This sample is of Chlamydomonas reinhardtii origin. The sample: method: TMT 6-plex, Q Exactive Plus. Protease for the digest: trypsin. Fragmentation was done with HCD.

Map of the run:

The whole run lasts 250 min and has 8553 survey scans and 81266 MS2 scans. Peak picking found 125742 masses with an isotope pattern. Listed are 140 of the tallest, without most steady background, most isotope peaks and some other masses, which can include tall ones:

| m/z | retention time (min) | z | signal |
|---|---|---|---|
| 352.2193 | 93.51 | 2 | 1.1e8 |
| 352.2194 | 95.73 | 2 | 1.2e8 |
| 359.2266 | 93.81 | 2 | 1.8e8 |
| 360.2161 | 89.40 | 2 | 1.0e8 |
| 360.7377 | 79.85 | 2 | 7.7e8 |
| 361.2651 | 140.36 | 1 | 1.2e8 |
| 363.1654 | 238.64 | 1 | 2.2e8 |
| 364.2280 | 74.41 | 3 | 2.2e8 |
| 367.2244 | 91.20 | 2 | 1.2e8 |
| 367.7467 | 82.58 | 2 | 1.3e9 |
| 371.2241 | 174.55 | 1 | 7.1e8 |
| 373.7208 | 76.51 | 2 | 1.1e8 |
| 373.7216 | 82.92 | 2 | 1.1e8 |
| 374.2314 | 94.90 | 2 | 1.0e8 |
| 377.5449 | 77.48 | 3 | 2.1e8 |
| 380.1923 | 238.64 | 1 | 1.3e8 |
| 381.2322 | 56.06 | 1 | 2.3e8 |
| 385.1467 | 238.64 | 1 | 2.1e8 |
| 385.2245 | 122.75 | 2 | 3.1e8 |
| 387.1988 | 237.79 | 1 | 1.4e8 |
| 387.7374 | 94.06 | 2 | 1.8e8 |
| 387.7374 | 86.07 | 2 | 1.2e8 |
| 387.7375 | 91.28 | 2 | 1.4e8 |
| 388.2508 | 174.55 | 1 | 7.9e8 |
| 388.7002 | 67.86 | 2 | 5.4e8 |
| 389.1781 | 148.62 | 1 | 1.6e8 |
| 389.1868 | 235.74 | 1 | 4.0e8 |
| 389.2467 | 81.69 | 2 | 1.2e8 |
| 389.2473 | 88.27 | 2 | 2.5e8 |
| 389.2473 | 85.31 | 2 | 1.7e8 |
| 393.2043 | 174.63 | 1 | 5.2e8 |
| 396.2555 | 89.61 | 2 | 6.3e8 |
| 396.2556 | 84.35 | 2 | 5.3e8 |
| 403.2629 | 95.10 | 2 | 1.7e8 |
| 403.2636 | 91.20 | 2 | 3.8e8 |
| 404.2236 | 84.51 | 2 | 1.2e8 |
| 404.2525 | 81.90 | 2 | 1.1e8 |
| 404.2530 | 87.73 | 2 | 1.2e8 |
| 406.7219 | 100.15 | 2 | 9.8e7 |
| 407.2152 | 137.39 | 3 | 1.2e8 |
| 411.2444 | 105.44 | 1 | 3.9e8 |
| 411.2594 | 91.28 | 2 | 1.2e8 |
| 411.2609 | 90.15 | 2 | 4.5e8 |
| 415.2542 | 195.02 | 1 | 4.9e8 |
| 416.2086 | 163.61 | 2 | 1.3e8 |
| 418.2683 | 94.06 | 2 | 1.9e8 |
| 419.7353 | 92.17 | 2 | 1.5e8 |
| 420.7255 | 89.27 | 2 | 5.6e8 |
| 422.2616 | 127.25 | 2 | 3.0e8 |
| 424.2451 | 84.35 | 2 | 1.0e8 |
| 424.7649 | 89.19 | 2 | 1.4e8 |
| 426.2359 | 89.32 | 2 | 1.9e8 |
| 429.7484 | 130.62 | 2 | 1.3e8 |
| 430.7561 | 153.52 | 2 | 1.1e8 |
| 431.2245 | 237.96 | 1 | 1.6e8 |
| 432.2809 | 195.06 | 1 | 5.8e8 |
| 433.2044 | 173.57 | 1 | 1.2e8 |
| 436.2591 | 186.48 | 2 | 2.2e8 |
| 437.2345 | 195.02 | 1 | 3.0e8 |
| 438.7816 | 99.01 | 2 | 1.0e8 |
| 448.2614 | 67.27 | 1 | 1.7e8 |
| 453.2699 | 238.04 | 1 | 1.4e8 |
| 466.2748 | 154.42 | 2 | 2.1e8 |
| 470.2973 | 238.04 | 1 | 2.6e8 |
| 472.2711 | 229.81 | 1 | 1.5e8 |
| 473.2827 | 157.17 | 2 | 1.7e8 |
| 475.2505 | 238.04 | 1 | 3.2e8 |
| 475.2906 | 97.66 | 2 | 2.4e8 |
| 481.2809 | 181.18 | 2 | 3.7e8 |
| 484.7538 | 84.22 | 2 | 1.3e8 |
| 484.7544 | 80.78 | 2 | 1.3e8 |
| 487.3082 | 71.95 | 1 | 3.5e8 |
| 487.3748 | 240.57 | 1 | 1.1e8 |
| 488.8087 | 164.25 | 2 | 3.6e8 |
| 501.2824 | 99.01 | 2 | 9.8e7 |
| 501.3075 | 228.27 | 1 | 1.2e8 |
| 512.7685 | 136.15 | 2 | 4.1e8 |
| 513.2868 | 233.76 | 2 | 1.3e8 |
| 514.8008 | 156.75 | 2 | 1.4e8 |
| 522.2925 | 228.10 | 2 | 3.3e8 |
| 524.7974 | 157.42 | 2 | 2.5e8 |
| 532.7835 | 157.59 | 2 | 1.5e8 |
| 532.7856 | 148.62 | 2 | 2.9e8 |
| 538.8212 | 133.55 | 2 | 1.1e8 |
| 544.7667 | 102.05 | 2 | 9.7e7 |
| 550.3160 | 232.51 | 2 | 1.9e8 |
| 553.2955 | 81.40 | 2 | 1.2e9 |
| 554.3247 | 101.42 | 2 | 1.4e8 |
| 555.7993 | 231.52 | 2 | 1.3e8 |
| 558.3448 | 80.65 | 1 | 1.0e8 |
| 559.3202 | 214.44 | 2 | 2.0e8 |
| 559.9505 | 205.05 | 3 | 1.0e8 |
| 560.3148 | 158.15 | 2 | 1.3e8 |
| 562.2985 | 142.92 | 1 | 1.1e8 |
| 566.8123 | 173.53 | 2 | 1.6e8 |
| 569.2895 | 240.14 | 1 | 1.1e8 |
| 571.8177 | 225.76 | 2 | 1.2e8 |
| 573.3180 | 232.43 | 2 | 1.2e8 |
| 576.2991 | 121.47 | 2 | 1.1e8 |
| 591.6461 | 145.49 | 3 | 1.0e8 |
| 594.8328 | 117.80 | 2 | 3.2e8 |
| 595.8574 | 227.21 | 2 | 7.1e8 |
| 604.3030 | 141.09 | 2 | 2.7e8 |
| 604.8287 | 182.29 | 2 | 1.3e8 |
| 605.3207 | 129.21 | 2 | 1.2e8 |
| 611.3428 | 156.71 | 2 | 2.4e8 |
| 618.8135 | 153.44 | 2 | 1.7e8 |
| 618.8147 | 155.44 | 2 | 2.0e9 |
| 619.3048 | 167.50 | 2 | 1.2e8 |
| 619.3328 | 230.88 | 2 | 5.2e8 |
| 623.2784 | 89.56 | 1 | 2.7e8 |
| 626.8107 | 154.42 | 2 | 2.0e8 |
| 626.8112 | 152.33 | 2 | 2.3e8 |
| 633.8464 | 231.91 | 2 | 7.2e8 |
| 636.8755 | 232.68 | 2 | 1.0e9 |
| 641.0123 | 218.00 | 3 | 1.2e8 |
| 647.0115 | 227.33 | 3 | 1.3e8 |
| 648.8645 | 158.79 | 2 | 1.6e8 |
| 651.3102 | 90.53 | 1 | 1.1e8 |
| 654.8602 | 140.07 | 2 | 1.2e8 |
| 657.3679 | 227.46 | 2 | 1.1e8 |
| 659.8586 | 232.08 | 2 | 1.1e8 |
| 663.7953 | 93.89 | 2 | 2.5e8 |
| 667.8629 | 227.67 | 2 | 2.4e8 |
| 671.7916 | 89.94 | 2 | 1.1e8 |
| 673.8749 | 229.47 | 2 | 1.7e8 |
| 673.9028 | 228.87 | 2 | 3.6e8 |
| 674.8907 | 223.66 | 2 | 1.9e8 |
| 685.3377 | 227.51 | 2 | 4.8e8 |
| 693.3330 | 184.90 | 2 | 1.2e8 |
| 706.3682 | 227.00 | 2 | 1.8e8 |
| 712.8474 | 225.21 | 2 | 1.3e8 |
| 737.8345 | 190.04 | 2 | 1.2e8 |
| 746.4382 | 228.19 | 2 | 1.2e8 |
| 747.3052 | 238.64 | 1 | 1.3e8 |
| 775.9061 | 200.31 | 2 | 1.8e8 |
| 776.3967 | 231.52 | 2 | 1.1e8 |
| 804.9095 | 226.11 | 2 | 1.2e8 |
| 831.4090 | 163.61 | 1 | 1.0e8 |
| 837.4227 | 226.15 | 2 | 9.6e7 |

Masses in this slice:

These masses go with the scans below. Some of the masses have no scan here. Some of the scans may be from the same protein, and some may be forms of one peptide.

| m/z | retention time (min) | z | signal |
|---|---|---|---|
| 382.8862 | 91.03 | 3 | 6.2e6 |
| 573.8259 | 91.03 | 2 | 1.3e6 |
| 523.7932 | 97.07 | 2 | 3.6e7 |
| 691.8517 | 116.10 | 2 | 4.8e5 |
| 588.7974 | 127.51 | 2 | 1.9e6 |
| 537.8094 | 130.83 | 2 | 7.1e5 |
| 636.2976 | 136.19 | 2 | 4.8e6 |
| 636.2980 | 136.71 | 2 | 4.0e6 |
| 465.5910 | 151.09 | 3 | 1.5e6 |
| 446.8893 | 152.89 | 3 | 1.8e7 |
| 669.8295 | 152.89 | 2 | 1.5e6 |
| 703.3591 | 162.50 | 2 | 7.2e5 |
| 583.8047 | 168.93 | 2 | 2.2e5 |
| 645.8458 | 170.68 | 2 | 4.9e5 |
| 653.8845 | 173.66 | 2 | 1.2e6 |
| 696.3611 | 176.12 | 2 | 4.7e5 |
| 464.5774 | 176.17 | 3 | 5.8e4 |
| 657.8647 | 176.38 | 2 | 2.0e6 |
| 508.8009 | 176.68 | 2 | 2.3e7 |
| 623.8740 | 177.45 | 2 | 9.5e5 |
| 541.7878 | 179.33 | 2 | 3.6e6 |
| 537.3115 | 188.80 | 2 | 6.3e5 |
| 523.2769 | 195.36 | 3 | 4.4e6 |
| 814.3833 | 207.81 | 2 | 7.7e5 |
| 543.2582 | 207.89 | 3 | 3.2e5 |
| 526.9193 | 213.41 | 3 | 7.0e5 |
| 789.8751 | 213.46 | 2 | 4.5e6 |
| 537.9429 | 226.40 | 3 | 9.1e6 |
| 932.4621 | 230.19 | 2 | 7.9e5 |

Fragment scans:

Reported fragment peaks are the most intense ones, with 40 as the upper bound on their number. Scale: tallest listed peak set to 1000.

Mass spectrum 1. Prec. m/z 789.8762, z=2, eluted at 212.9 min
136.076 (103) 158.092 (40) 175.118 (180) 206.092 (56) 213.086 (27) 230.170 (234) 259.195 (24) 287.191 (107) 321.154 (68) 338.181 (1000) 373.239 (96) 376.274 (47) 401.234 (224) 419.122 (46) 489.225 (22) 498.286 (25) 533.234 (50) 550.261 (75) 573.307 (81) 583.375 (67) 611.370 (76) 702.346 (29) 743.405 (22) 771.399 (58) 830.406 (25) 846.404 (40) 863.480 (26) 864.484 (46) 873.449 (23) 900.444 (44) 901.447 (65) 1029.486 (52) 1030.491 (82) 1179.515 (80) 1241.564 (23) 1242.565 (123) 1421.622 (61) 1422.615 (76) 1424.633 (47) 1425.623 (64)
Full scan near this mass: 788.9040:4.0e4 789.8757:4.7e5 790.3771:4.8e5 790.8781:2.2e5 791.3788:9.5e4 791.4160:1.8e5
Best candidate: (tmt)-GNPLC(cam)EEPDYR
Posterior probability: 99%
Peaks accounted for: 136.076 = immonium Y; 158.092 = y(1)-17; 175.118 = y(1); 213.086 = internal PD; 230.170 = whole tag; 259.195 = a(1); 287.191 = b(1); 321.154 = y(2)-17; 338.181 = y(2); 373.239 = a(2); 401.234 = b(2); 419.122 = internal C(cam)EE; 498.286 = b(3); 533.234 = y(4)-17; 550.261 = y(4); 583.375 = a(4); 611.370 = b(4); 743.405 = a(5); 771.399 = b(5); 900.444 = b(6); 1029.486 = b(7); 1241.564 = b(9)

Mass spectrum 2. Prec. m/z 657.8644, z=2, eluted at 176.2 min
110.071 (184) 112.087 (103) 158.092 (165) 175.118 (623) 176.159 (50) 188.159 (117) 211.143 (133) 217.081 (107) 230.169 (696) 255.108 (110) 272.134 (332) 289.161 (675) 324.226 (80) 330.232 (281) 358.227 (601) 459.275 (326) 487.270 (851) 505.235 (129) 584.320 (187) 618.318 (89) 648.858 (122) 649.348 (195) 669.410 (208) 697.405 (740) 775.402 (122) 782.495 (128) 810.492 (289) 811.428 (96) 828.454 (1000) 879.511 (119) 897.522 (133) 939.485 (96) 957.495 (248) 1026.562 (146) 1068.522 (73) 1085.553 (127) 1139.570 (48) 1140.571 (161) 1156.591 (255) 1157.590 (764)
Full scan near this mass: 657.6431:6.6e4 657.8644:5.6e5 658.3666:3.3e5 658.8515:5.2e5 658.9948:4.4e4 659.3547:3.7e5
Best candidate: (tmt)-QEPLISENR
Posterior probability: 99%
Peaks accounted for: 112.087 = immonium R-17; 158.092 = y(1)-17; 175.118 = y(1); 211.143 = internal PL; 217.081 = internal SE; 230.169 = whole tag; 272.134 = y(2)-17; 289.161 = y(2); 324.226 = internal PLI; 330.232 = a(1); 358.227 = b(1); 459.275 = a(2); 487.270 = b(2); 505.235 = y(4); 584.320 = b(3); 618.318 = y(5); 648.858 = prec-18^2; 649.348 = prec-17^2; 669.410 = a(4); 697.405 = b(4); 782.495 = a(5); 810.492 = b(5); 811.428 = y(7)-17; 828.454 = y(7); 879.511 = b(6)-18; 897.522 = b(6); 939.485 = y(8)-18; 957.495 = y(8); 1026.562 = b(7)

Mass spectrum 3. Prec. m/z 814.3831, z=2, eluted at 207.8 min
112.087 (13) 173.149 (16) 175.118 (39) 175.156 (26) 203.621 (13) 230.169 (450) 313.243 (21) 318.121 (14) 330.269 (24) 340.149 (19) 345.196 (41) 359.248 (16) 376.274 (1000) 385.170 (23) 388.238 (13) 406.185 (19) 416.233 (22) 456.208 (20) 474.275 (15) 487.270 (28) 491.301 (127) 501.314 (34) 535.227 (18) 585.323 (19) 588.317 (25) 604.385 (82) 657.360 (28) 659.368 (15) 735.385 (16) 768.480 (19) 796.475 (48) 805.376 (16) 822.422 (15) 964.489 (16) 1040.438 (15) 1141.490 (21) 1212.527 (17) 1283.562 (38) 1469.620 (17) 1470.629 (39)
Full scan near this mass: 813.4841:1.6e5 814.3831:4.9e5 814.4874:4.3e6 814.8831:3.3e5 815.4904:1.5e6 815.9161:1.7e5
Best candidate: (tmt)-DAATFSAAEEAC(cam)R
Posterior probability: 99%
Peaks accounted for: 112.087 = immonium R-17; 175.118 = y(1); 230.169 = whole tag; 318.121 = y(2)-17; 345.196 = b(1); 388.238 = a(2); 406.185 = y(3); 416.233 = b(2); 487.270 = b(3); 535.227 = y(4); 588.317 = b(4); 735.385 = b(5); 805.376 = prec-18^2; 822.422 = b(6); 964.489 = b(8); 1040.438 = y(9); 1141.490 = y(10); 1212.527 = y(11); 1283.562 = y(12)

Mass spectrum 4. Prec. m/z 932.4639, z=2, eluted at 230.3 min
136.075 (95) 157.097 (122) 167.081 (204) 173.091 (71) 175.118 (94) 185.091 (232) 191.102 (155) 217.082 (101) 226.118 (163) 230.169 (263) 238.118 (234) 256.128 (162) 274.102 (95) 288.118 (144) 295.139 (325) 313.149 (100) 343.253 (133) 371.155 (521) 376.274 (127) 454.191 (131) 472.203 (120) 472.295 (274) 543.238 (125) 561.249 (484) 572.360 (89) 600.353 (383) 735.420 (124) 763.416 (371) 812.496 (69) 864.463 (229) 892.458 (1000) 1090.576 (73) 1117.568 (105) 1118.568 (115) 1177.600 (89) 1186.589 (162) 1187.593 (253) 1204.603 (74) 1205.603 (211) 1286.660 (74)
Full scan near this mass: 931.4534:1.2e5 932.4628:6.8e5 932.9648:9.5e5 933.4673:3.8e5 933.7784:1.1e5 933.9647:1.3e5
Best candidate: (tmt)-LEQYEPQSVPSADTA
Posterior probability: 99%
Peaks accounted for: 136.075 = immonium Y; 157.097 = internal PS-28; 167.081 = internal PS-18; 173.091 = y(2)-18; 185.091 = internal PS; 191.102 = y(2); 217.082 = internal DT; 226.118 = internal PQ; 230.169 = whole tag; 238.118 = internal PSA-18; 256.128 = internal PSA; 274.102 = internal SAD; 288.118 = y(3)-18; 295.139 = internal PQS-18; 313.149 = internal PQS; 343.253 = b(1); 371.155 = internal PSAD; 472.203 = internal PSADT; 472.295 = b(2); 543.238 = y(6)-18; 561.249 = y(6); 572.360 = a(3); 600.353 = b(3); 735.420 = a(4); 763.416 = b(4); 864.463 = a(5); 892.458 = b(5); 1117.568 = b(7); 1118.568 = b(7) M+1; 1186.589 = b(8)-18; 1204.603 = b(8)

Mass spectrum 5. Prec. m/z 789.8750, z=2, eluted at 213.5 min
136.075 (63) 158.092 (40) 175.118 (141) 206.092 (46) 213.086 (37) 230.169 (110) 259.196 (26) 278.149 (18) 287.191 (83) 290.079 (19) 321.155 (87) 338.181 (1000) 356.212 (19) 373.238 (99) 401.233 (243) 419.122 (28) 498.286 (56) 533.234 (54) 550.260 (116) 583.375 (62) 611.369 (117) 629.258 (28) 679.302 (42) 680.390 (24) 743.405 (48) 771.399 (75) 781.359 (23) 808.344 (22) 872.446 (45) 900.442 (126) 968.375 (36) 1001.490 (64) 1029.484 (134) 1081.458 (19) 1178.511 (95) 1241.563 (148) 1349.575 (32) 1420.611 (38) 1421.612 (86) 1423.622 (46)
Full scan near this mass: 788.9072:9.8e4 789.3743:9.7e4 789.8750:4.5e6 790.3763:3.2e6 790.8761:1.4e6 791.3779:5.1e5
The same precursor as scan 1. Recurring here: that scan's b(4), b(5), b(6), b(7), b(9), y(1), y(2) and y(4).
Best candidate: (tmt)-GNPLC(cam)EEPDYR
Posterior probability: 99%
Peaks accounted for: 136.075 = immonium Y; 158.092 = y(1)-17; 175.118 = y(1); 213.086 = internal PD; 230.169 = whole tag; 259.196 = a(1); 287.191 = b(1); 290.079 = internal C(cam)E; 321.155 = y(2)-17; 338.181 = y(2); 373.238 = a(2); 401.233 = b(2); 419.122 = internal C(cam)EE; 498.286 = b(3); 533.234 = y(4)-17; 550.260 = y(4); 583.375 = a(4); 611.369 = b(4); 629.258 = internal PLC(cam)EE; 679.302 = y(5); 743.405 = a(5); 771.399 = b(5); 781.359 = prec-17^2; 808.344 = y(6); 872.446 = a(6); 900.442 = b(6); 968.375 = y(7); 1001.490 = a(7); 1029.484 = b(7); 1081.458 = y(8); 1178.511 = y(9); 1241.563 = b(9)

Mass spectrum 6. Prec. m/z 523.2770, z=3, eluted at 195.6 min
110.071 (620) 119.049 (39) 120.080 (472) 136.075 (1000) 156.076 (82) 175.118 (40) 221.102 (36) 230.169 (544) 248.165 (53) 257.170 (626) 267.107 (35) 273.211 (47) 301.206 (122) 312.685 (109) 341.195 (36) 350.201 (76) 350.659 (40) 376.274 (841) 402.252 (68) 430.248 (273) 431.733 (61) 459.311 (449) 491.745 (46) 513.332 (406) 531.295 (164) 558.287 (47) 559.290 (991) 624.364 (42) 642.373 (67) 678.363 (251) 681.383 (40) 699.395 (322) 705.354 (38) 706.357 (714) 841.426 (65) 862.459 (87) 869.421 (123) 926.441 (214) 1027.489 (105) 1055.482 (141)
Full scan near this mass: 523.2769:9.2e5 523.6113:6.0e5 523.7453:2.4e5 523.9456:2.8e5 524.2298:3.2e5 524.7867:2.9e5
Best candidate: (tmt)-AEEFYGEHK(tmt)
Posterior probability: 99%
Peaks accounted for: 110.071 = immonium H; 120.080 = immonium F; 136.075 = immonium Y; 230.169 = whole tag; 257.170 = y(2)^2; 267.107 = internal EH; 273.211 = a(1); 301.206 = b(1); 312.685 = y(3)-18^2; 341.195 = y(4)-18^2; 350.201 = y(4)^2; 376.274 = y(1); 402.252 = a(2); 430.248 = b(2); 431.733 = y(5)^2; 513.332 = y(2); 531.295 = a(3); 559.290 = b(3); 624.364 = y(3)-18; 642.373 = y(3); 678.363 = a(4); 681.383 = y(4)-18; 699.395 = y(4); 706.357 = b(4); 841.426 = a(5); 862.459 = y(5); 869.421 = b(5); 926.441 = b(6); 1027.489 = a(7); 1055.482 = b(7)

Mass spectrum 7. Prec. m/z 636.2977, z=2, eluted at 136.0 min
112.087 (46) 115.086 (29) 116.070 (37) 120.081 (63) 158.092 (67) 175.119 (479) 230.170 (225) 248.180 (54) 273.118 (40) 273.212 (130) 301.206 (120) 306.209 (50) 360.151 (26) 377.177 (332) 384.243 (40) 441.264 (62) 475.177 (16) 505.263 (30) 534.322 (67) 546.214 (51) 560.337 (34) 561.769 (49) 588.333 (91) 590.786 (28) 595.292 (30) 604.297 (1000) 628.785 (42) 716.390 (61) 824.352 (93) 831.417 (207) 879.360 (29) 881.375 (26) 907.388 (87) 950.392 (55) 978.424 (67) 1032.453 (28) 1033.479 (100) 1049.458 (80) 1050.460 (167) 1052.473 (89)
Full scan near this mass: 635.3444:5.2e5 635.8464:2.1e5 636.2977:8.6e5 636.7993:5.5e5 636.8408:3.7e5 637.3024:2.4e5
Best candidate: (tmt)-AM(ox)GFQDSDR
Posterior probability: 99%
Peaks accounted for: 112.087 = immonium R-17; 120.081 = immonium F; 158.092 = y(1)-17; 175.119 = y(1); 230.170 = whole tag; 273.118 = y(2)-17; 273.212 = a(1); 301.206 = b(1); 360.151 = y(3)-17; 377.177 = y(3); 384.243 = b(2)-64; 441.264 = b(3)-64; 475.177 = y(4)-17; 505.263 = b(3); 588.333 = b(4)-64; 604.297 = prec-64^2; 716.390 = b(5)-64; 824.352 = y(7); 831.417 = b(6)-64; 907.388 = y(8)-64; 1033.479 = b(8)-64

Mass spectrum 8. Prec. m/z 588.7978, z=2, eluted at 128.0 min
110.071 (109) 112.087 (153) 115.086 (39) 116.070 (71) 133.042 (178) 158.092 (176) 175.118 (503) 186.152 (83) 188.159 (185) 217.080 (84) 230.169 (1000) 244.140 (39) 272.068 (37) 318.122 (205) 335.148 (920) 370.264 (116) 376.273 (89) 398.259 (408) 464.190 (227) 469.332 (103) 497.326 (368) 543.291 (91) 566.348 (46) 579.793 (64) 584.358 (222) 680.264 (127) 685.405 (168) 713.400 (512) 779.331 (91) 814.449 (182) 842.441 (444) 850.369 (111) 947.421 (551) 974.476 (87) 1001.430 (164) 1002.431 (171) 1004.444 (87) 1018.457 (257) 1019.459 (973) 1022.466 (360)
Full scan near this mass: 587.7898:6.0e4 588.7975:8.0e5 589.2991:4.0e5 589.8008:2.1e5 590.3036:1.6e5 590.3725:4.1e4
Best candidate: no reliable match

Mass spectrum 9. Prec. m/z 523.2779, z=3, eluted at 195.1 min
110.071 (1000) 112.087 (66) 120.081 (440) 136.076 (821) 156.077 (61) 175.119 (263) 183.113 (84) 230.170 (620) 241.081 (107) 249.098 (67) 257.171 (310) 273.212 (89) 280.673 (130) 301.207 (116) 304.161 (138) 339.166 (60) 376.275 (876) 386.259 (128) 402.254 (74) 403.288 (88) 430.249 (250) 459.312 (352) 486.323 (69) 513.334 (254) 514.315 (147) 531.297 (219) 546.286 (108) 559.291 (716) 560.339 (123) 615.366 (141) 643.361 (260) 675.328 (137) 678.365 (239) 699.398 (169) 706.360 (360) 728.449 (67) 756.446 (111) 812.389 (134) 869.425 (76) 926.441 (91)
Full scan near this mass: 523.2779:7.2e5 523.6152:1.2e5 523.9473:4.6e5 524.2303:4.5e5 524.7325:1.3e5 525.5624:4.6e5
Same precursor as scan 6. Shared peaks include scan 6's b(3), b(4), b(5), b(6), y(1), y(2), y(2)^2 and y(4).
Best candidate: (tmt)-AEEFYGEHK(tmt)
Posterior probability: 99%
Peaks accounted for: 110.071 = immonium H; 120.081 = immonium F; 136.076 = immonium Y; 230.170 = whole tag; 257.171 = y(2)^2; 273.212 = a(1); 301.207 = b(1); 376.275 = y(1); 402.254 = a(2); 430.249 = b(2); 513.334 = y(2); 531.297 = a(3); 559.291 = b(3); 678.365 = a(4); 699.398 = y(4); 706.360 = b(4); 869.425 = b(5); 926.441 = b(6)

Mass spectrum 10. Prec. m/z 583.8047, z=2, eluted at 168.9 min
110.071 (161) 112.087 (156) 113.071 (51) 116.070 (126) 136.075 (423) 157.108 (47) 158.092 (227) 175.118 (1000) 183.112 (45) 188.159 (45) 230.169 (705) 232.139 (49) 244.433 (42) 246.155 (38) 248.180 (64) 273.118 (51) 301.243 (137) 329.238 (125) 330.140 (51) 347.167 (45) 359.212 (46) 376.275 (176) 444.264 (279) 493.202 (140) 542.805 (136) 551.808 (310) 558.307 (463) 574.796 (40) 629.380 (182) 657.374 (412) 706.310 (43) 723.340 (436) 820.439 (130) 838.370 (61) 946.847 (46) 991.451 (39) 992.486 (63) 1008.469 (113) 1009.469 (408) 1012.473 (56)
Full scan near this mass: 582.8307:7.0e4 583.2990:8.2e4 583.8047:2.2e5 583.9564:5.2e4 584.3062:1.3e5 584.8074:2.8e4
Best candidate: (tmt)-VDNVYGDR
Posterior probability: 99%
Peaks accounted for: 112.087 = immonium R-17; 136.075 = immonium Y; 157.108 = y(1)-18; 158.092 = y(1)-17; 175.118 = y(1); 230.169 = whole tag; 273.118 = y(2)-17; 301.243 = a(1); 329.238 = b(1); 330.140 = y(3)-17; 347.167 = y(3); 444.264 = b(2); 493.202 = y(4)-17; 558.307 = b(3); 574.796 = prec-18^2; 629.380 = a(4); 657.374 = b(4); 706.310 = y(6)-17; 723.340 = y(6); 820.439 = b(5); 838.370 = y(7); 992.486 = b(7)

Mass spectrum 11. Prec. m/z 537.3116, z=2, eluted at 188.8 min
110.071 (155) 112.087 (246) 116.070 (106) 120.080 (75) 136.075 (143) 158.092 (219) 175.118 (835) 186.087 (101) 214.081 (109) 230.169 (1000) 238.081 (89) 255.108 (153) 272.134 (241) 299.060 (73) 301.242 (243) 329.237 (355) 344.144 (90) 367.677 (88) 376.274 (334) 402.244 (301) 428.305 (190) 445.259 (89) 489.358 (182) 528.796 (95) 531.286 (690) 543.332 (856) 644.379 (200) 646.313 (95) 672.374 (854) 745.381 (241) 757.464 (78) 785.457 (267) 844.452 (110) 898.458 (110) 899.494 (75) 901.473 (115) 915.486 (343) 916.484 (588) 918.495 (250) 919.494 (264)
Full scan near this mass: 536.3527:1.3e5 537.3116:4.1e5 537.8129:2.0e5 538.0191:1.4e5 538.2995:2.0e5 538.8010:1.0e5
Best candidate: (tmt)-VVDELNR
Posterior probability: 99%
Peaks accounted for: 112.087 = immonium R-17; 158.092 = y(1)-17; 175.118 = y(1); 230.169 = whole tag; 272.134 = y(2)-17; 301.242 = a(1); 329.237 = b(1); 344.144 = internal VDE; 402.244 = y(3); 428.305 = b(2); 528.796 = prec-17^2; 531.286 = y(4); 543.332 = b(3); 644.379 = a(4); 646.313 = y(5); 672.374 = b(4); 745.381 = y(6); 757.464 = a(5); 785.457 = b(5); 899.494 = b(6)

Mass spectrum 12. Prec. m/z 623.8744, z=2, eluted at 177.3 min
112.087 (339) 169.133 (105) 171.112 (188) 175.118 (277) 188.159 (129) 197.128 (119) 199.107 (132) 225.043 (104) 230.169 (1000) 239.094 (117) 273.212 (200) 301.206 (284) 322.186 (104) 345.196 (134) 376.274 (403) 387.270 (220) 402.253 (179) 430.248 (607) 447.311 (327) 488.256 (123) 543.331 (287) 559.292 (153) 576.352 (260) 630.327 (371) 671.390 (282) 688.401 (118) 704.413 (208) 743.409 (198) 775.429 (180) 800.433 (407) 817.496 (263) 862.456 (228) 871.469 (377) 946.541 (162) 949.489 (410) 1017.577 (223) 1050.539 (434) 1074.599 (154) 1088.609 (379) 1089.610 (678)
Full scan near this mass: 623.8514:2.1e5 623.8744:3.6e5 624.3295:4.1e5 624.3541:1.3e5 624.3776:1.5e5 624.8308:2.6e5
Best candidate: (tmt)-AELQEAK(tmt)
Posterior probability: 99%
Peaks accounted for: 230.169 = whole tag; 273.212 = a(1); 301.206 = b(1); 376.274 = y(1); 402.253 = a(2); 430.248 = b(2); 447.311 = y(2); 543.331 = b(3); 576.352 = y(3); 671.390 = b(4); 704.413 = y(4); 800.433 = b(5); 817.496 = y(5); 871.469 = b(6); 946.541 = y(6)

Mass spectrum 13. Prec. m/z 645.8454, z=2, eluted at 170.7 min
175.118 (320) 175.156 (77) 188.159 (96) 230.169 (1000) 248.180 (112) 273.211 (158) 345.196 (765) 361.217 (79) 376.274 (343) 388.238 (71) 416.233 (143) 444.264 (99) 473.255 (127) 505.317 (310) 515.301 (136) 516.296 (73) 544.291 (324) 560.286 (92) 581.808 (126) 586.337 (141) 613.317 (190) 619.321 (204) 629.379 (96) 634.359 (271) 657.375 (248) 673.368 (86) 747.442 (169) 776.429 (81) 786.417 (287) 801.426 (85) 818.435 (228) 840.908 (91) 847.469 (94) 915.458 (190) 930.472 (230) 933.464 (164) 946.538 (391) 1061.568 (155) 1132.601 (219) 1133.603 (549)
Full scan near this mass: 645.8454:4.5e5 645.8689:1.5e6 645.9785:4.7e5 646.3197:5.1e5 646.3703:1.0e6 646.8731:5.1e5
Best candidate: (tmt)-QDSLAGEVSR
Posterior probability: 99%
Peaks accounted for: 175.118 = y(1); 230.169 = whole tag; 361.217 = y(3); 473.255 = b(2); 560.286 = b(3); 673.368 = b(4); 801.426 = b(6); 818.435 = y(8); 915.458 = y(9)-18; 930.472 = b(7); 933.464 = y(9)
Likely co-fragmented peptide: (tmt)-DAQIEEK(tmt) (2+, m/z 645.87): 376.274 = y(1); 416.233 = b(2); 505.317 = y(2); 544.291 = b(3); 634.359 = y(3); 657.375 = b(4); 747.442 = y(4); 786.417 = b(5); 946.538 = y(6)

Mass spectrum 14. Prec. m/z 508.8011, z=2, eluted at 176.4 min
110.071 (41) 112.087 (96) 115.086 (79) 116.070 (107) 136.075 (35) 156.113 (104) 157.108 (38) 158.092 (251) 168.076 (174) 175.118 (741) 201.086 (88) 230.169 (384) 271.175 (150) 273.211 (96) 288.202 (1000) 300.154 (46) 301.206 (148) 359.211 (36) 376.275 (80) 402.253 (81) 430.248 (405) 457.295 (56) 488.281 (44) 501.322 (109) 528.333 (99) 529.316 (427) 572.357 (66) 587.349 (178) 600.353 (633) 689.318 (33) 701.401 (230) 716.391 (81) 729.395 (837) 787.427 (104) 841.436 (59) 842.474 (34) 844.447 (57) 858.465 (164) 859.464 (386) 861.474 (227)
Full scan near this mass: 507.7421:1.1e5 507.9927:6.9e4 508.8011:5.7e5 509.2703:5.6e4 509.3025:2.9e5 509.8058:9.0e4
Best candidate: (tmt)-AEVAELR
Posterior probability: 90%
Peaks accounted for: 112.087 = immonium R-17; 157.108 = y(1)-18; 158.092 = y(1)-17; 175.118 = y(1); 201.086 = internal AE; 230.169 = whole tag; 271.175 = y(2)-17; 273.211 = a(1); 288.202 = y(2); 300.154 = internal EVA; 301.206 = b(1); 402.253 = a(2); 430.248 = b(2); 488.281 = y(4); 501.322 = a(3); 529.316 = b(3); 572.357 = a(4); 587.349 = y(5); 600.353 = b(4); 701.401 = a(5); 716.391 = y(6); 729.395 = b(5); 842.474 = b(6)

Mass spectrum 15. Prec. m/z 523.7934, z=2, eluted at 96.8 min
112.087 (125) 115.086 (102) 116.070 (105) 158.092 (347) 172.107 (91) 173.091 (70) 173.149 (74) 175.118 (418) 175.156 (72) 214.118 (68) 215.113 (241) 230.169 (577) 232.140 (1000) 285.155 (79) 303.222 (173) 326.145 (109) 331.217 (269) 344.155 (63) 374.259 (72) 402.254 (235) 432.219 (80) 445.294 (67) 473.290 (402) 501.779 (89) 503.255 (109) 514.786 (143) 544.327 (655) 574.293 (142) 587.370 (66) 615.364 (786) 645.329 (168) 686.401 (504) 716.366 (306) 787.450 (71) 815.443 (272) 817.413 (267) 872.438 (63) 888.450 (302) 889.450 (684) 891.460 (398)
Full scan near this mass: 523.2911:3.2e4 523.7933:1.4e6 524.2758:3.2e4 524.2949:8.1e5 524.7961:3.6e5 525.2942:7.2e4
Best candidate: (tmt)-TAAAAAEGR
Posterior probability: 99%
Peaks accounted for: 112.087 = immonium R-17; 158.092 = y(1)-17; 175.118 = y(1); 214.118 = internal AAA; 215.113 = y(2)-17; 230.169 = whole tag; 232.140 = y(2); 285.155 = internal AAAA; 303.222 = a(1); 331.217 = b(1); 344.155 = y(3)-17; 374.259 = a(2); 402.254 = b(2); 432.219 = y(4); 445.294 = a(3); 473.290 = b(3); 503.255 = y(5); 514.786 = prec-18^2; 544.327 = b(4); 574.293 = y(6); 587.370 = a(5); 615.364 = b(5); 645.329 = y(7); 686.401 = b(6); 716.366 = y(8); 787.450 = a(7); 815.443 = b(7)

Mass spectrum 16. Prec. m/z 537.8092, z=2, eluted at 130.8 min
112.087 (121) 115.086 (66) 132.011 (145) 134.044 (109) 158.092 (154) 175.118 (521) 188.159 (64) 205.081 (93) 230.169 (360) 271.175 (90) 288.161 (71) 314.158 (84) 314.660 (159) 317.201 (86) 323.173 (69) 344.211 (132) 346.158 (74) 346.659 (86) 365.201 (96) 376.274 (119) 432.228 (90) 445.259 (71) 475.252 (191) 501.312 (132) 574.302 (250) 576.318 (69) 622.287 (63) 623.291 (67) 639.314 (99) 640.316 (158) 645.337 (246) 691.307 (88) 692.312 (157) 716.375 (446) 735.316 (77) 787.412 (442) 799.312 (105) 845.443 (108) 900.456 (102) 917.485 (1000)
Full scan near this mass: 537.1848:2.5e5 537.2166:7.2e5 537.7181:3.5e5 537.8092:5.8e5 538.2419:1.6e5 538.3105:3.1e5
Best candidate: (tmt)-SQEAAALR
Posterior probability: 99%
Peaks accounted for: 112.087 = immonium R-17; 158.092 = y(1)-17; 175.118 = y(1); 230.169 = whole tag; 271.175 = y(2)-17; 317.201 = b(1); 445.259 = b(2); 501.312 = y(5); 574.302 = b(3); 645.337 = b(4); 716.375 = b(5); 787.412 = b(6)

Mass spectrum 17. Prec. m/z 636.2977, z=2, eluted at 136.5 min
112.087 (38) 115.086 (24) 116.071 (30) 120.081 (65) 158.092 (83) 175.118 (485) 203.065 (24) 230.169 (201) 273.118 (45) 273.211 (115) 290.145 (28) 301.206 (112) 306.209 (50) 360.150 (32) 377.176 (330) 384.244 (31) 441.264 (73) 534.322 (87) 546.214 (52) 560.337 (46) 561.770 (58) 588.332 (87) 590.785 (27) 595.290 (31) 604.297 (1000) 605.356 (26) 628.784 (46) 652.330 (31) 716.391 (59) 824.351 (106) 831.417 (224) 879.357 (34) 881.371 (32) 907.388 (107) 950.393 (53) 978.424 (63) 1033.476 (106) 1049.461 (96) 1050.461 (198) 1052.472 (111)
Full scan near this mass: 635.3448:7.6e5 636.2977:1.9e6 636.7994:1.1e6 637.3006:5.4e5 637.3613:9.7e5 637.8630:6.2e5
The same precursor as scan 7. The peaks in common include that scan's b(1), y(1), y(3) and y(7).
Best candidate: (tmt)-AM(ox)GFQDSDR
Posterior probability: 99%
Peaks accounted for: 112.087 = immonium R-17; 120.081 = immonium F; 158.092 = y(1)-17; 175.118 = y(1); 230.169 = whole tag; 273.118 = y(2)-17; 273.211 = a(1); 290.145 = y(2); 301.206 = b(1); 360.150 = y(3)-17; 377.176 = y(3); 384.244 = b(2)-64; 441.264 = b(3)-64; 588.332 = b(4)-64; 604.297 = prec-64^2; 652.330 = b(4); 716.391 = b(5)-64; 824.351 = y(7); 831.417 = b(6)-64; 907.388 = y(8)-64; 1033.476 = b(8)-64

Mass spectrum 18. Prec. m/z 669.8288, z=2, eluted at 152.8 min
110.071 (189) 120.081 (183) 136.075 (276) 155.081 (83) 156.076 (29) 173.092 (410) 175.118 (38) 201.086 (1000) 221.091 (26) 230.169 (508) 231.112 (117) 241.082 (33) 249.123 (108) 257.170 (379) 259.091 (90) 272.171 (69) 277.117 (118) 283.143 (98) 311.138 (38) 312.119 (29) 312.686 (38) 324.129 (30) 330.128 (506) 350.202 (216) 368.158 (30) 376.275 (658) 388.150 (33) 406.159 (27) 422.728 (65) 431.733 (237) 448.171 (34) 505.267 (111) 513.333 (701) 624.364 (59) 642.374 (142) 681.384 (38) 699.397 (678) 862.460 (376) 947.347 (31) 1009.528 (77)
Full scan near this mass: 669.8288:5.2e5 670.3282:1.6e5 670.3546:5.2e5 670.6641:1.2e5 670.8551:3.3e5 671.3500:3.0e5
Relative to scan 6, this peptide measures about 229.17 Da lighter. The peaks in common include scan 6's y(1), y(2), y(3), y(4), y(4)^2, y(5) and y(5)^2. Moved by the same mass: scan 6's b(2) to 201.086, b(3) to 330.128.
Best candidate: AEEFYGEHK(tmt)
Posterior probability: 99%
Peaks accounted for: 110.071 = immonium H; 120.081 = immonium F; 136.075 = immonium Y; 173.092 = a(2); 201.086 = b(2); 221.091 = internal YG; 230.169 = whole tag; 241.082 = internal EE-18; 249.123 = internal EF-28; 259.091 = internal EE; 277.117 = internal EF; 283.143 = internal FY-28; 311.138 = internal FY; 312.119 = b(3)-18; 324.129 = internal GEH; 330.128 = b(3); 350.202 = y(4)^2; 368.158 = internal FYG; 376.275 = y(1); 388.150 = internal EEF-18; 406.159 = internal EEF; 422.728 = y(5)-18^2; 431.733 = y(5)^2; 505.267 = y(6)^2; 513.333 = y(2); 624.364 = y(3)-18; 642.374 = y(3); 681.384 = y(4)-18; 699.397 = y(4); 862.460 = y(5); 1009.528 = y(6)

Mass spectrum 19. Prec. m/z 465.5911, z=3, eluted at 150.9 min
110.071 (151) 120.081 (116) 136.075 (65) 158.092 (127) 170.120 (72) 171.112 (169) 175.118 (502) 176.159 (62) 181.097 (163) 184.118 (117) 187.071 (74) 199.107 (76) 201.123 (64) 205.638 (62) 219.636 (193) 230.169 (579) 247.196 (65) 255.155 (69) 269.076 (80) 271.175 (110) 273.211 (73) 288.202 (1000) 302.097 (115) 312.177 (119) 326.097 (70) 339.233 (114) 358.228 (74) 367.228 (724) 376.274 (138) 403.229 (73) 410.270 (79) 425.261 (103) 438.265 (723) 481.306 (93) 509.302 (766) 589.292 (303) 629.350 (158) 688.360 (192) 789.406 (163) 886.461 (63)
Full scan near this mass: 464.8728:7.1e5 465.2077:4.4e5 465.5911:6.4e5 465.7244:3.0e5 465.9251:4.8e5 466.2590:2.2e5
Best candidate: (tmt)-HAAPTVGEDLR
Posterior probability: 99%
Peaks accounted for: 110.071 = immonium H; 158.092 = y(1)-17; 171.112 = internal PT-28; 175.118 = y(1); 181.097 = internal PT-18; 184.118 = b(1)^2; 187.071 = internal GE; 199.107 = internal PT; 201.123 = internal TV; 219.636 = b(2)^2; 230.169 = whole tag; 255.155 = b(3)^2; 271.175 = y(2)-17; 288.202 = y(2); 302.097 = internal GED; 339.233 = a(1); 367.228 = b(1); 403.229 = y(3); 410.270 = a(2); 438.265 = b(2); 481.306 = a(3); 509.302 = b(3); 589.292 = y(5); 688.360 = y(6); 789.406 = y(7); 886.461 = y(8)

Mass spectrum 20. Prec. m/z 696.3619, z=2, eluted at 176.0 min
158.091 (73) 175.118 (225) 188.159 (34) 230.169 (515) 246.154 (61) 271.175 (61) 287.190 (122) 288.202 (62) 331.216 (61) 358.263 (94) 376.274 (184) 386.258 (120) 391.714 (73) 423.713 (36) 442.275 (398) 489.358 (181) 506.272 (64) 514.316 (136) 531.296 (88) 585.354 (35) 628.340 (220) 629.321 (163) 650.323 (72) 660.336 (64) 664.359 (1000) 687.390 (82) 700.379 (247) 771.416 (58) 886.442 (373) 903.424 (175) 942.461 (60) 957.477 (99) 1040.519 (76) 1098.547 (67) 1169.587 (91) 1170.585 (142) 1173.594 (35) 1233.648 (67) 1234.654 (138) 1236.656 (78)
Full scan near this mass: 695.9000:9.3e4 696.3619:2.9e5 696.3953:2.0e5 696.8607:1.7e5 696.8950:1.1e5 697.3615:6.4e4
Best candidate: (tmt)-GVQADADAM(ox)LR
Posterior probability: 99%
Peaks accounted for: 158.091 = y(1)-17; 175.118 = y(1); 230.169 = whole tag; 271.175 = y(2)-17; 287.190 = b(1); 288.202 = y(2); 358.263 = a(2); 386.258 = b(2); 442.275 = y(4)-64; 506.272 = y(4); 514.316 = b(3); 585.354 = b(4); 628.340 = y(6)-64; 664.359 = prec-64^2; 700.379 = b(5); 771.416 = b(6); 886.442 = b(7); 942.461 = y(9)-64; 957.477 = b(8); 1040.519 = b(9)-64

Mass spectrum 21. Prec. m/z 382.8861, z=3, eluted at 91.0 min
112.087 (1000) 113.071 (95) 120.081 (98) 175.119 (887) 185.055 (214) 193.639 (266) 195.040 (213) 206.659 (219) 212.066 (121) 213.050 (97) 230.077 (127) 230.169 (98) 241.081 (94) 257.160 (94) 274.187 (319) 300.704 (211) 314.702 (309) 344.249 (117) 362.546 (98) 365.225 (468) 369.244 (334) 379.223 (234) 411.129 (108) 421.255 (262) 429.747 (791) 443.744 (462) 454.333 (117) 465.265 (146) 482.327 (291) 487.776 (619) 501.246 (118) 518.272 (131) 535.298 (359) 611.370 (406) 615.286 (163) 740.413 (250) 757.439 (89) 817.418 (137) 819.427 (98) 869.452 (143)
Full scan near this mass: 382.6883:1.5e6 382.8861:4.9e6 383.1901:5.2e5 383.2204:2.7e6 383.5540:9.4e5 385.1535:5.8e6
Best candidate: (tmt)-RLEQ(deam)SQR
Posterior probability: 95%
Peaks accounted for: 112.087 = immonium R-17; 175.119 = y(1); 193.639 = b(1)^2; 230.169 = whole tag; 314.702 = b(3)^2; 379.223 = b(4)^2; 482.327 = b(2)-17; 501.246 = y(4)-18; 611.370 = b(3)-17; 740.413 = b(4)-17; 757.439 = b(4)

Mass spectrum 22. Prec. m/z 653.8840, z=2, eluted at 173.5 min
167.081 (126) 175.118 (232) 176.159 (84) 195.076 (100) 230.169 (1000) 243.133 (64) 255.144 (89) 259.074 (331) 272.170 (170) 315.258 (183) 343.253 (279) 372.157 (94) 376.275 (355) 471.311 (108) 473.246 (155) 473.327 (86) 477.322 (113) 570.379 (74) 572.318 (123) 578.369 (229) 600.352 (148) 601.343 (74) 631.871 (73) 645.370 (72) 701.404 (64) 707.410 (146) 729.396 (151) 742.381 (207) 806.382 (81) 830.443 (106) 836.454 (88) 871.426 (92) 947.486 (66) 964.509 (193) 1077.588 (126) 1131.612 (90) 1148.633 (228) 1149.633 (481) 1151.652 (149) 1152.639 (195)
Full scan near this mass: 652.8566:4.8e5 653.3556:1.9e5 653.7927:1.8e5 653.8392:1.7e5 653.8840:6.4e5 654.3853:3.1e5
Best candidate: (tmt)-LQEETTK(tmt)
Posterior probability: 99%
Peaks accounted for: 230.169 = whole tag; 315.258 = a(1); 343.253 = b(1); 376.275 = y(1); 471.311 = b(2); 477.322 = y(2); 578.369 = y(3); 600.352 = b(3); 645.370 = prec-17^2; 701.404 = a(4); 707.410 = y(4); 729.396 = b(4); 830.443 = b(5); 836.454 = y(5); 947.486 = y(6)-17; 964.509 = y(6)

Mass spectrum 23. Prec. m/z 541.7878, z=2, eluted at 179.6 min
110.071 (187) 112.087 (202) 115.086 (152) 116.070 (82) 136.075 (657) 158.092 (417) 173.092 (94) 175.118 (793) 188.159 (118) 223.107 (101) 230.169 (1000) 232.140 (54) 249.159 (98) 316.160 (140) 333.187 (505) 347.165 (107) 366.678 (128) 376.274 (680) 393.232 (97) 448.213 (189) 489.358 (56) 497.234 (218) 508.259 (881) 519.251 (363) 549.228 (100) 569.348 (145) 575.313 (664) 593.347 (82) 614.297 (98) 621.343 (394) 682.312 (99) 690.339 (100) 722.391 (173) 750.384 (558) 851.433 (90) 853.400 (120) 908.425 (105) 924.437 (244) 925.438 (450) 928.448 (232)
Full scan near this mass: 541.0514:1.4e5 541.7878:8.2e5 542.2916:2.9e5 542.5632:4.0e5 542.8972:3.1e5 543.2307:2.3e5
Best candidate: (tmt)-YDLETGR
Posterior probability: 99%
Peaks accounted for: 112.087 = immonium R-17; 136.075 = immonium Y; 158.092 = y(1)-17; 175.118 = y(1); 223.107 = y(4)-17^2; 230.169 = whole tag; 232.140 = y(2); 316.160 = y(3)-17; 333.187 = y(3); 393.232 = b(1); 508.259 = b(2); 575.313 = y(5); 593.347 = a(3); 621.343 = b(3); 690.339 = y(6); 722.391 = a(4); 750.384 = b(4); 851.433 = b(5)

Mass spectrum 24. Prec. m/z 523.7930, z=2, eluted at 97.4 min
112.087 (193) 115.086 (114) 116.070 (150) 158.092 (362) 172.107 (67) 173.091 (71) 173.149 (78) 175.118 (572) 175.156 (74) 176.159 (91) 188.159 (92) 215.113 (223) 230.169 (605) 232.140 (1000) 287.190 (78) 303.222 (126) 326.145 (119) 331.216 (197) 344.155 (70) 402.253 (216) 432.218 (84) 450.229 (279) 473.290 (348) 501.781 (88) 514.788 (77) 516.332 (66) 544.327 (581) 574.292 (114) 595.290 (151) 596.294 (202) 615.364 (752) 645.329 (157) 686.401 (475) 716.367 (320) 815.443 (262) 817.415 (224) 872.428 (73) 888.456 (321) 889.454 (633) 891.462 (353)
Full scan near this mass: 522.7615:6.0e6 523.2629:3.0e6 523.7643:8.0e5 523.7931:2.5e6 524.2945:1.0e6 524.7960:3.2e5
The same precursor as scan 15. The peaks in common include that scan's b(6), b(7), y(1), y(2), y(4), y(6), y(7) and y(8).
Best candidate: (tmt)-TAAAAAEGR
Posterior probability: 99%
Peaks accounted for: 112.087 = immonium R-17; 158.092 = y(1)-17; 175.118 = y(1); 215.113 = y(2)-17; 230.169 = whole tag; 232.140 = y(2); 303.222 = a(1); 331.216 = b(1); 344.155 = y(3)-17; 402.253 = b(2); 432.218 = y(4); 473.290 = b(3); 514.788 = prec-18^2; 516.332 = a(4); 544.327 = b(4); 574.292 = y(6); 615.364 = b(5); 645.329 = y(7); 686.401 = b(6); 716.367 = y(8); 815.443 = b(7)

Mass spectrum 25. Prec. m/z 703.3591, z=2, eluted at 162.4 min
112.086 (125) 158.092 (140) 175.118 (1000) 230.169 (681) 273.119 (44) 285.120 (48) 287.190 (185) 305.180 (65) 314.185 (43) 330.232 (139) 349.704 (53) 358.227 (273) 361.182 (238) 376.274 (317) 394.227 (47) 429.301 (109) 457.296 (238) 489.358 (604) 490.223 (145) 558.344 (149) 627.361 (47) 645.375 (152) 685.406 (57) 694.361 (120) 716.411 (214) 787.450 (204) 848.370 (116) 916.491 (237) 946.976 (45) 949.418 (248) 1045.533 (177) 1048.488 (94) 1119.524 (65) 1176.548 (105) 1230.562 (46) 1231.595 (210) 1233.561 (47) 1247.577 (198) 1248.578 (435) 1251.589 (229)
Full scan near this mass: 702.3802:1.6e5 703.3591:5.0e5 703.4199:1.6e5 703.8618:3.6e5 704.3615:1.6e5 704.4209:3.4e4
Best candidate: (tmt)-GAVTSAAEEADR
Posterior probability: 99%
Peaks accounted for: 112.086 = immonium R-17; 158.092 = y(1)-17; 175.118 = y(1); 230.169 = whole tag; 273.119 = y(2)-17; 287.190 = b(1); 330.232 = a(2); 358.227 = b(2); 361.182 = y(3); 429.301 = a(3); 457.296 = b(3); 490.223 = y(4); 558.344 = b(4); 627.361 = b(5)-18; 645.375 = b(5); 716.411 = b(6); 787.450 = b(7); 848.370 = y(8); 916.491 = b(8); 949.418 = y(9); 1045.533 = b(9); 1048.488 = y(10); 1119.524 = y(11); 1231.595 = b(11)

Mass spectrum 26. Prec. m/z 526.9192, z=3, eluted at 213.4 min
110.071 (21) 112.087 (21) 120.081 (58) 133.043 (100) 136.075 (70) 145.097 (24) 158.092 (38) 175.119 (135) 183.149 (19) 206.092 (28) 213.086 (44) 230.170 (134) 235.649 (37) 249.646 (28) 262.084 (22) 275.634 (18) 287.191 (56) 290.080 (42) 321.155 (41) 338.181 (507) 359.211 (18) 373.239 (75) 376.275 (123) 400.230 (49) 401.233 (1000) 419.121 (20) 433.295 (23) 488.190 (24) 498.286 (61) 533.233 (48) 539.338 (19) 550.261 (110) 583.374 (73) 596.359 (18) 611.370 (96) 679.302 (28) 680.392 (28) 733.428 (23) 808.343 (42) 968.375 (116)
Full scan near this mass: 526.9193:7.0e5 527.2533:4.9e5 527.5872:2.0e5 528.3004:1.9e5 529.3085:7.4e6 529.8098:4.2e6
The same neutral mass as scan 5, in a different charge state and at about the same time. The peaks in common include that scan's b(3), b(4), y(1), y(2), y(4), y(5), y(6) and y(7).
Best candidate: (tmt)-GNPLC(cam)EEPDYR
Posterior probability: 99%
Peaks accounted for: 112.087 = immonium R-17; 133.043 = immonium C(cam); 136.075 = immonium Y; 158.092 = y(1)-17; 175.119 = y(1); 213.086 = internal PD; 230.170 = whole tag; 262.084 = internal C(cam)E-28; 275.634 = y(4)^2; 287.191 = b(1); 290.080 = internal C(cam)E; 321.155 = y(2)-17; 338.181 = y(2); 373.239 = a(2); 401.233 = b(2); 419.121 = internal C(cam)EE; 498.286 = b(3); 533.233 = y(4)-17; 550.261 = y(4); 583.374 = a(4); 611.370 = b(4); 679.302 = y(5); 808.343 = y(6); 968.375 = y(7)

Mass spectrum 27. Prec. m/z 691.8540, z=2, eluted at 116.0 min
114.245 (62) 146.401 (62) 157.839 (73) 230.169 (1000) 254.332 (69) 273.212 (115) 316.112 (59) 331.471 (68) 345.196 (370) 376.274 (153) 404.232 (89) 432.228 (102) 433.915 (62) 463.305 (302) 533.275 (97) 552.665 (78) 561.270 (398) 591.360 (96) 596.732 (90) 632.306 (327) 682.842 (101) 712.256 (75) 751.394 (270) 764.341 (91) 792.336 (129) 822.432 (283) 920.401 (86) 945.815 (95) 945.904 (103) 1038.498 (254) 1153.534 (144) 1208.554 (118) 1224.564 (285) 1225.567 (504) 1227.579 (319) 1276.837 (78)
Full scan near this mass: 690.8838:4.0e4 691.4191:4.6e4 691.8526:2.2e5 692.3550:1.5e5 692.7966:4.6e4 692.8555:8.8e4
Best candidate: (tmt)-DSEAC(cam)QSK(tmt)
Posterior probability: 99%
Peaks accounted for: 230.169 = whole tag; 345.196 = b(1); 376.274 = y(1); 404.232 = a(2); 432.228 = b(2); 463.305 = y(2); 533.275 = a(3); 561.270 = b(3); 591.360 = y(3); 632.306 = b(4); 682.842 = prec-18^2; 751.394 = y(4); 764.341 = a(5); 792.336 = b(5); 822.432 = y(5); 920.401 = b(6); 1038.498 = y(7)

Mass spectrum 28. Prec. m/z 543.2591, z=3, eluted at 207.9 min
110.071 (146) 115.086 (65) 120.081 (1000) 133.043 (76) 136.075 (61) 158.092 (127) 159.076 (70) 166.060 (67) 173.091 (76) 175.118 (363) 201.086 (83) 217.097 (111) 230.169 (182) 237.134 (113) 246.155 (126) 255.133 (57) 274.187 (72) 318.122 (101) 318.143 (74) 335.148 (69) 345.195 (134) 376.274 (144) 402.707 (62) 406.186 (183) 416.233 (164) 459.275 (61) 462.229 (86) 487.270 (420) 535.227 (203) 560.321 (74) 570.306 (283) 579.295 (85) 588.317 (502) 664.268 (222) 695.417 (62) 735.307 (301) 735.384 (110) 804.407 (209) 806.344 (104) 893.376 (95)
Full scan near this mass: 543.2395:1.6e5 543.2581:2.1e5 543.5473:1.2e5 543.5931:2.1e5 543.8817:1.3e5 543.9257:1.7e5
Same neutral mass as scan 3, in a different charge state and at about the same time. The peaks in common include that scan's b(1), b(2), b(3), b(4), b(5), y(1), y(3) and y(4).
Best candidate: (tmt)-DAATFSAAEEAC(cam)R
Posterior probability: 99%
Peaks accounted for: 120.081 = immonium F; 133.043 = immonium C(cam); 158.092 = y(1)-17; 159.076 = internal SA; 173.091 = internal AT; 175.118 = y(1); 201.086 = internal AE; 230.169 = whole tag; 318.122 = y(2)-17; 335.148 = y(2); 345.195 = b(1); 406.186 = y(3); 416.233 = b(2); 459.275 = a(3); 487.270 = b(3); 535.227 = y(4); 560.321 = a(4); 570.306 = b(4)-18; 588.317 = b(4); 664.268 = y(5); 735.307 = y(6); 735.384 = b(5); 804.407 = b(6)-18; 806.344 = y(7); 893.376 = y(8)

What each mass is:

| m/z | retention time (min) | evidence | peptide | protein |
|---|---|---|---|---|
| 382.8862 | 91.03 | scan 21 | (tmt)-RLEQ(deam)SQR | C-type lectin domain-containing protein (A0A2K3DRP3) |
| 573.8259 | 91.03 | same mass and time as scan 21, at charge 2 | (tmt)-RLEQ(deam)SQR | C-type lectin domain-containing protein (A0A2K3DRP3) |
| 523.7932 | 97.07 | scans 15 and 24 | (tmt)-TAAAAAEGR | Uncharacterized protein (A0A2K3D829) |
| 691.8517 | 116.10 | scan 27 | (tmt)-DSEAC(cam)QSK(tmt) | C-type lectin domain-containing protein (A0A2K3DRP3) |
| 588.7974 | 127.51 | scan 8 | unassigned | - |
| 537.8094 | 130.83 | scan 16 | (tmt)-SQEAAALR | Leucine zipper transcription factor-like protein 1 (D5LAZ0) |
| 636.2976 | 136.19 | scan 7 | (tmt)-AM(ox)GFQDSDR | Uncharacterized protein (A0A2K3D829) |
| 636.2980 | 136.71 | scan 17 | (tmt)-AM(ox)GFQDSDR | Uncharacterized protein (A0A2K3D829) |
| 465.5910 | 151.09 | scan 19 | (tmt)-HAAPTVGEDLR | C-type lectin domain-containing protein (A0A2K3DRP3) |
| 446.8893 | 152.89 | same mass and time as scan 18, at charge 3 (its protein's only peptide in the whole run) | AEEFYGEHK(tmt) | Nucleoside diphosphate kinase 6 (Q69B19) (rests on one peptide) |
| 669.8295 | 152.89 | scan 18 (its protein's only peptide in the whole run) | AEEFYGEHK(tmt) | Nucleoside diphosphate kinase 6 (Q69B19) (rests on one peptide) |
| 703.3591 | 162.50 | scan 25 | (tmt)-GAVTSAAEEADR | C-type lectin domain-containing protein (A0A2K3DRP3) |
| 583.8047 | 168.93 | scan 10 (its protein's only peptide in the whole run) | (tmt)-VDNVYGDR | Glycine cleavage system P protein (A8IVM9) (rests on one peptide) |
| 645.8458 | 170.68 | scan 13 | (tmt)-QDSLAGEVSR | C-type lectin domain-containing protein (A0A2K3DRP3) |
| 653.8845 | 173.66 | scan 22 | (tmt)-LQEETTK(tmt) | Leucine zipper transcription factor-like protein 1 (D5LAZ0) |
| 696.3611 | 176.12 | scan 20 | (tmt)-GVQADADAM(ox)LR | C-type lectin domain-containing protein (A0A2K3DRP3) |
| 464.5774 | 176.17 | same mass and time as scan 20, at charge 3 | (tmt)-GVQADADAM(ox)LR | C-type lectin domain-containing protein (A0A2K3DRP3) |
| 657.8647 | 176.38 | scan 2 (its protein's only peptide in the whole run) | (tmt)-QEPLISENR | DAW1 (rests on one peptide) |
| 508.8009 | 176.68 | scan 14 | (tmt)-AEVAELR | Uncharacterized protein (A0A2K3D829) |
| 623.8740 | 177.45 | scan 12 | (tmt)-AELQEAK(tmt) | Leucine zipper transcription factor-like protein 1 (D5LAZ0) |
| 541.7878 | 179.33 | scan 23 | (tmt)-YDLETGR | C-type lectin domain-containing protein (A0A2K3DRP3) |
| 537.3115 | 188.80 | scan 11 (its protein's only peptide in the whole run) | (tmt)-VVDELNR | ENTH domain-containing protein (A0A2K3CTU0) (rests on one peptide) |
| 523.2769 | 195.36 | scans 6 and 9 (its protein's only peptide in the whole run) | (tmt)-AEEFYGEHK(tmt) | Nucleoside diphosphate kinase 6 (Q69B19) (rests on one peptide) |
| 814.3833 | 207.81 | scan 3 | (tmt)-DAATFSAAEEAC(cam)R | C-type lectin domain-containing protein (A0A2K3DRP3) |
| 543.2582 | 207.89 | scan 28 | (tmt)-DAATFSAAEEAC(cam)R | C-type lectin domain-containing protein (A0A2K3DRP3) |
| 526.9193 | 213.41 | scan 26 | (tmt)-GNPLC(cam)EEPDYR | Flagellar associated protein (A0A2K3DN67) |
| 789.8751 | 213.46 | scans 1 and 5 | (tmt)-GNPLC(cam)EEPDYR | Flagellar associated protein (A0A2K3DN67) |
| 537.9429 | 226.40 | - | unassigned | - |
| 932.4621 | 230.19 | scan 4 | (tmt)-LEQYEPQSVPSADTA | Leucine zipper transcription factor-like protein 1 (D5LAZ0) |

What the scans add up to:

- Scans 3, 13, 19, 20, 21, 23, 25, 27 and 28: 8 peptides of C-type lectin domain-containing protein (CHLRE_06g309951v5, A0A2K3DRP3). These scans cover residues 470-482, 5365-5371, 5533-5544, 5596-5602, 5762-5769, 6287-6297, 7001-7011 and 7819-7828 of its 7988 residues.
- Scans 4, 12, 16 and 22: 4 peptides of Leucine zipper transcription factor-like protein 1 (182390m, D5LAZ0). These scans cover residues 161-167, 173-179, 302-309 and 312-326 of its 326 residues.
- Scans 7, 14, 15, 17 and 24: 3 peptides of Uncharacterized protein (CHLRE_11g467950v5, A0A2K3D829). These scans cover residues 9-15, 145-153 and 443-451 of its 737 residues.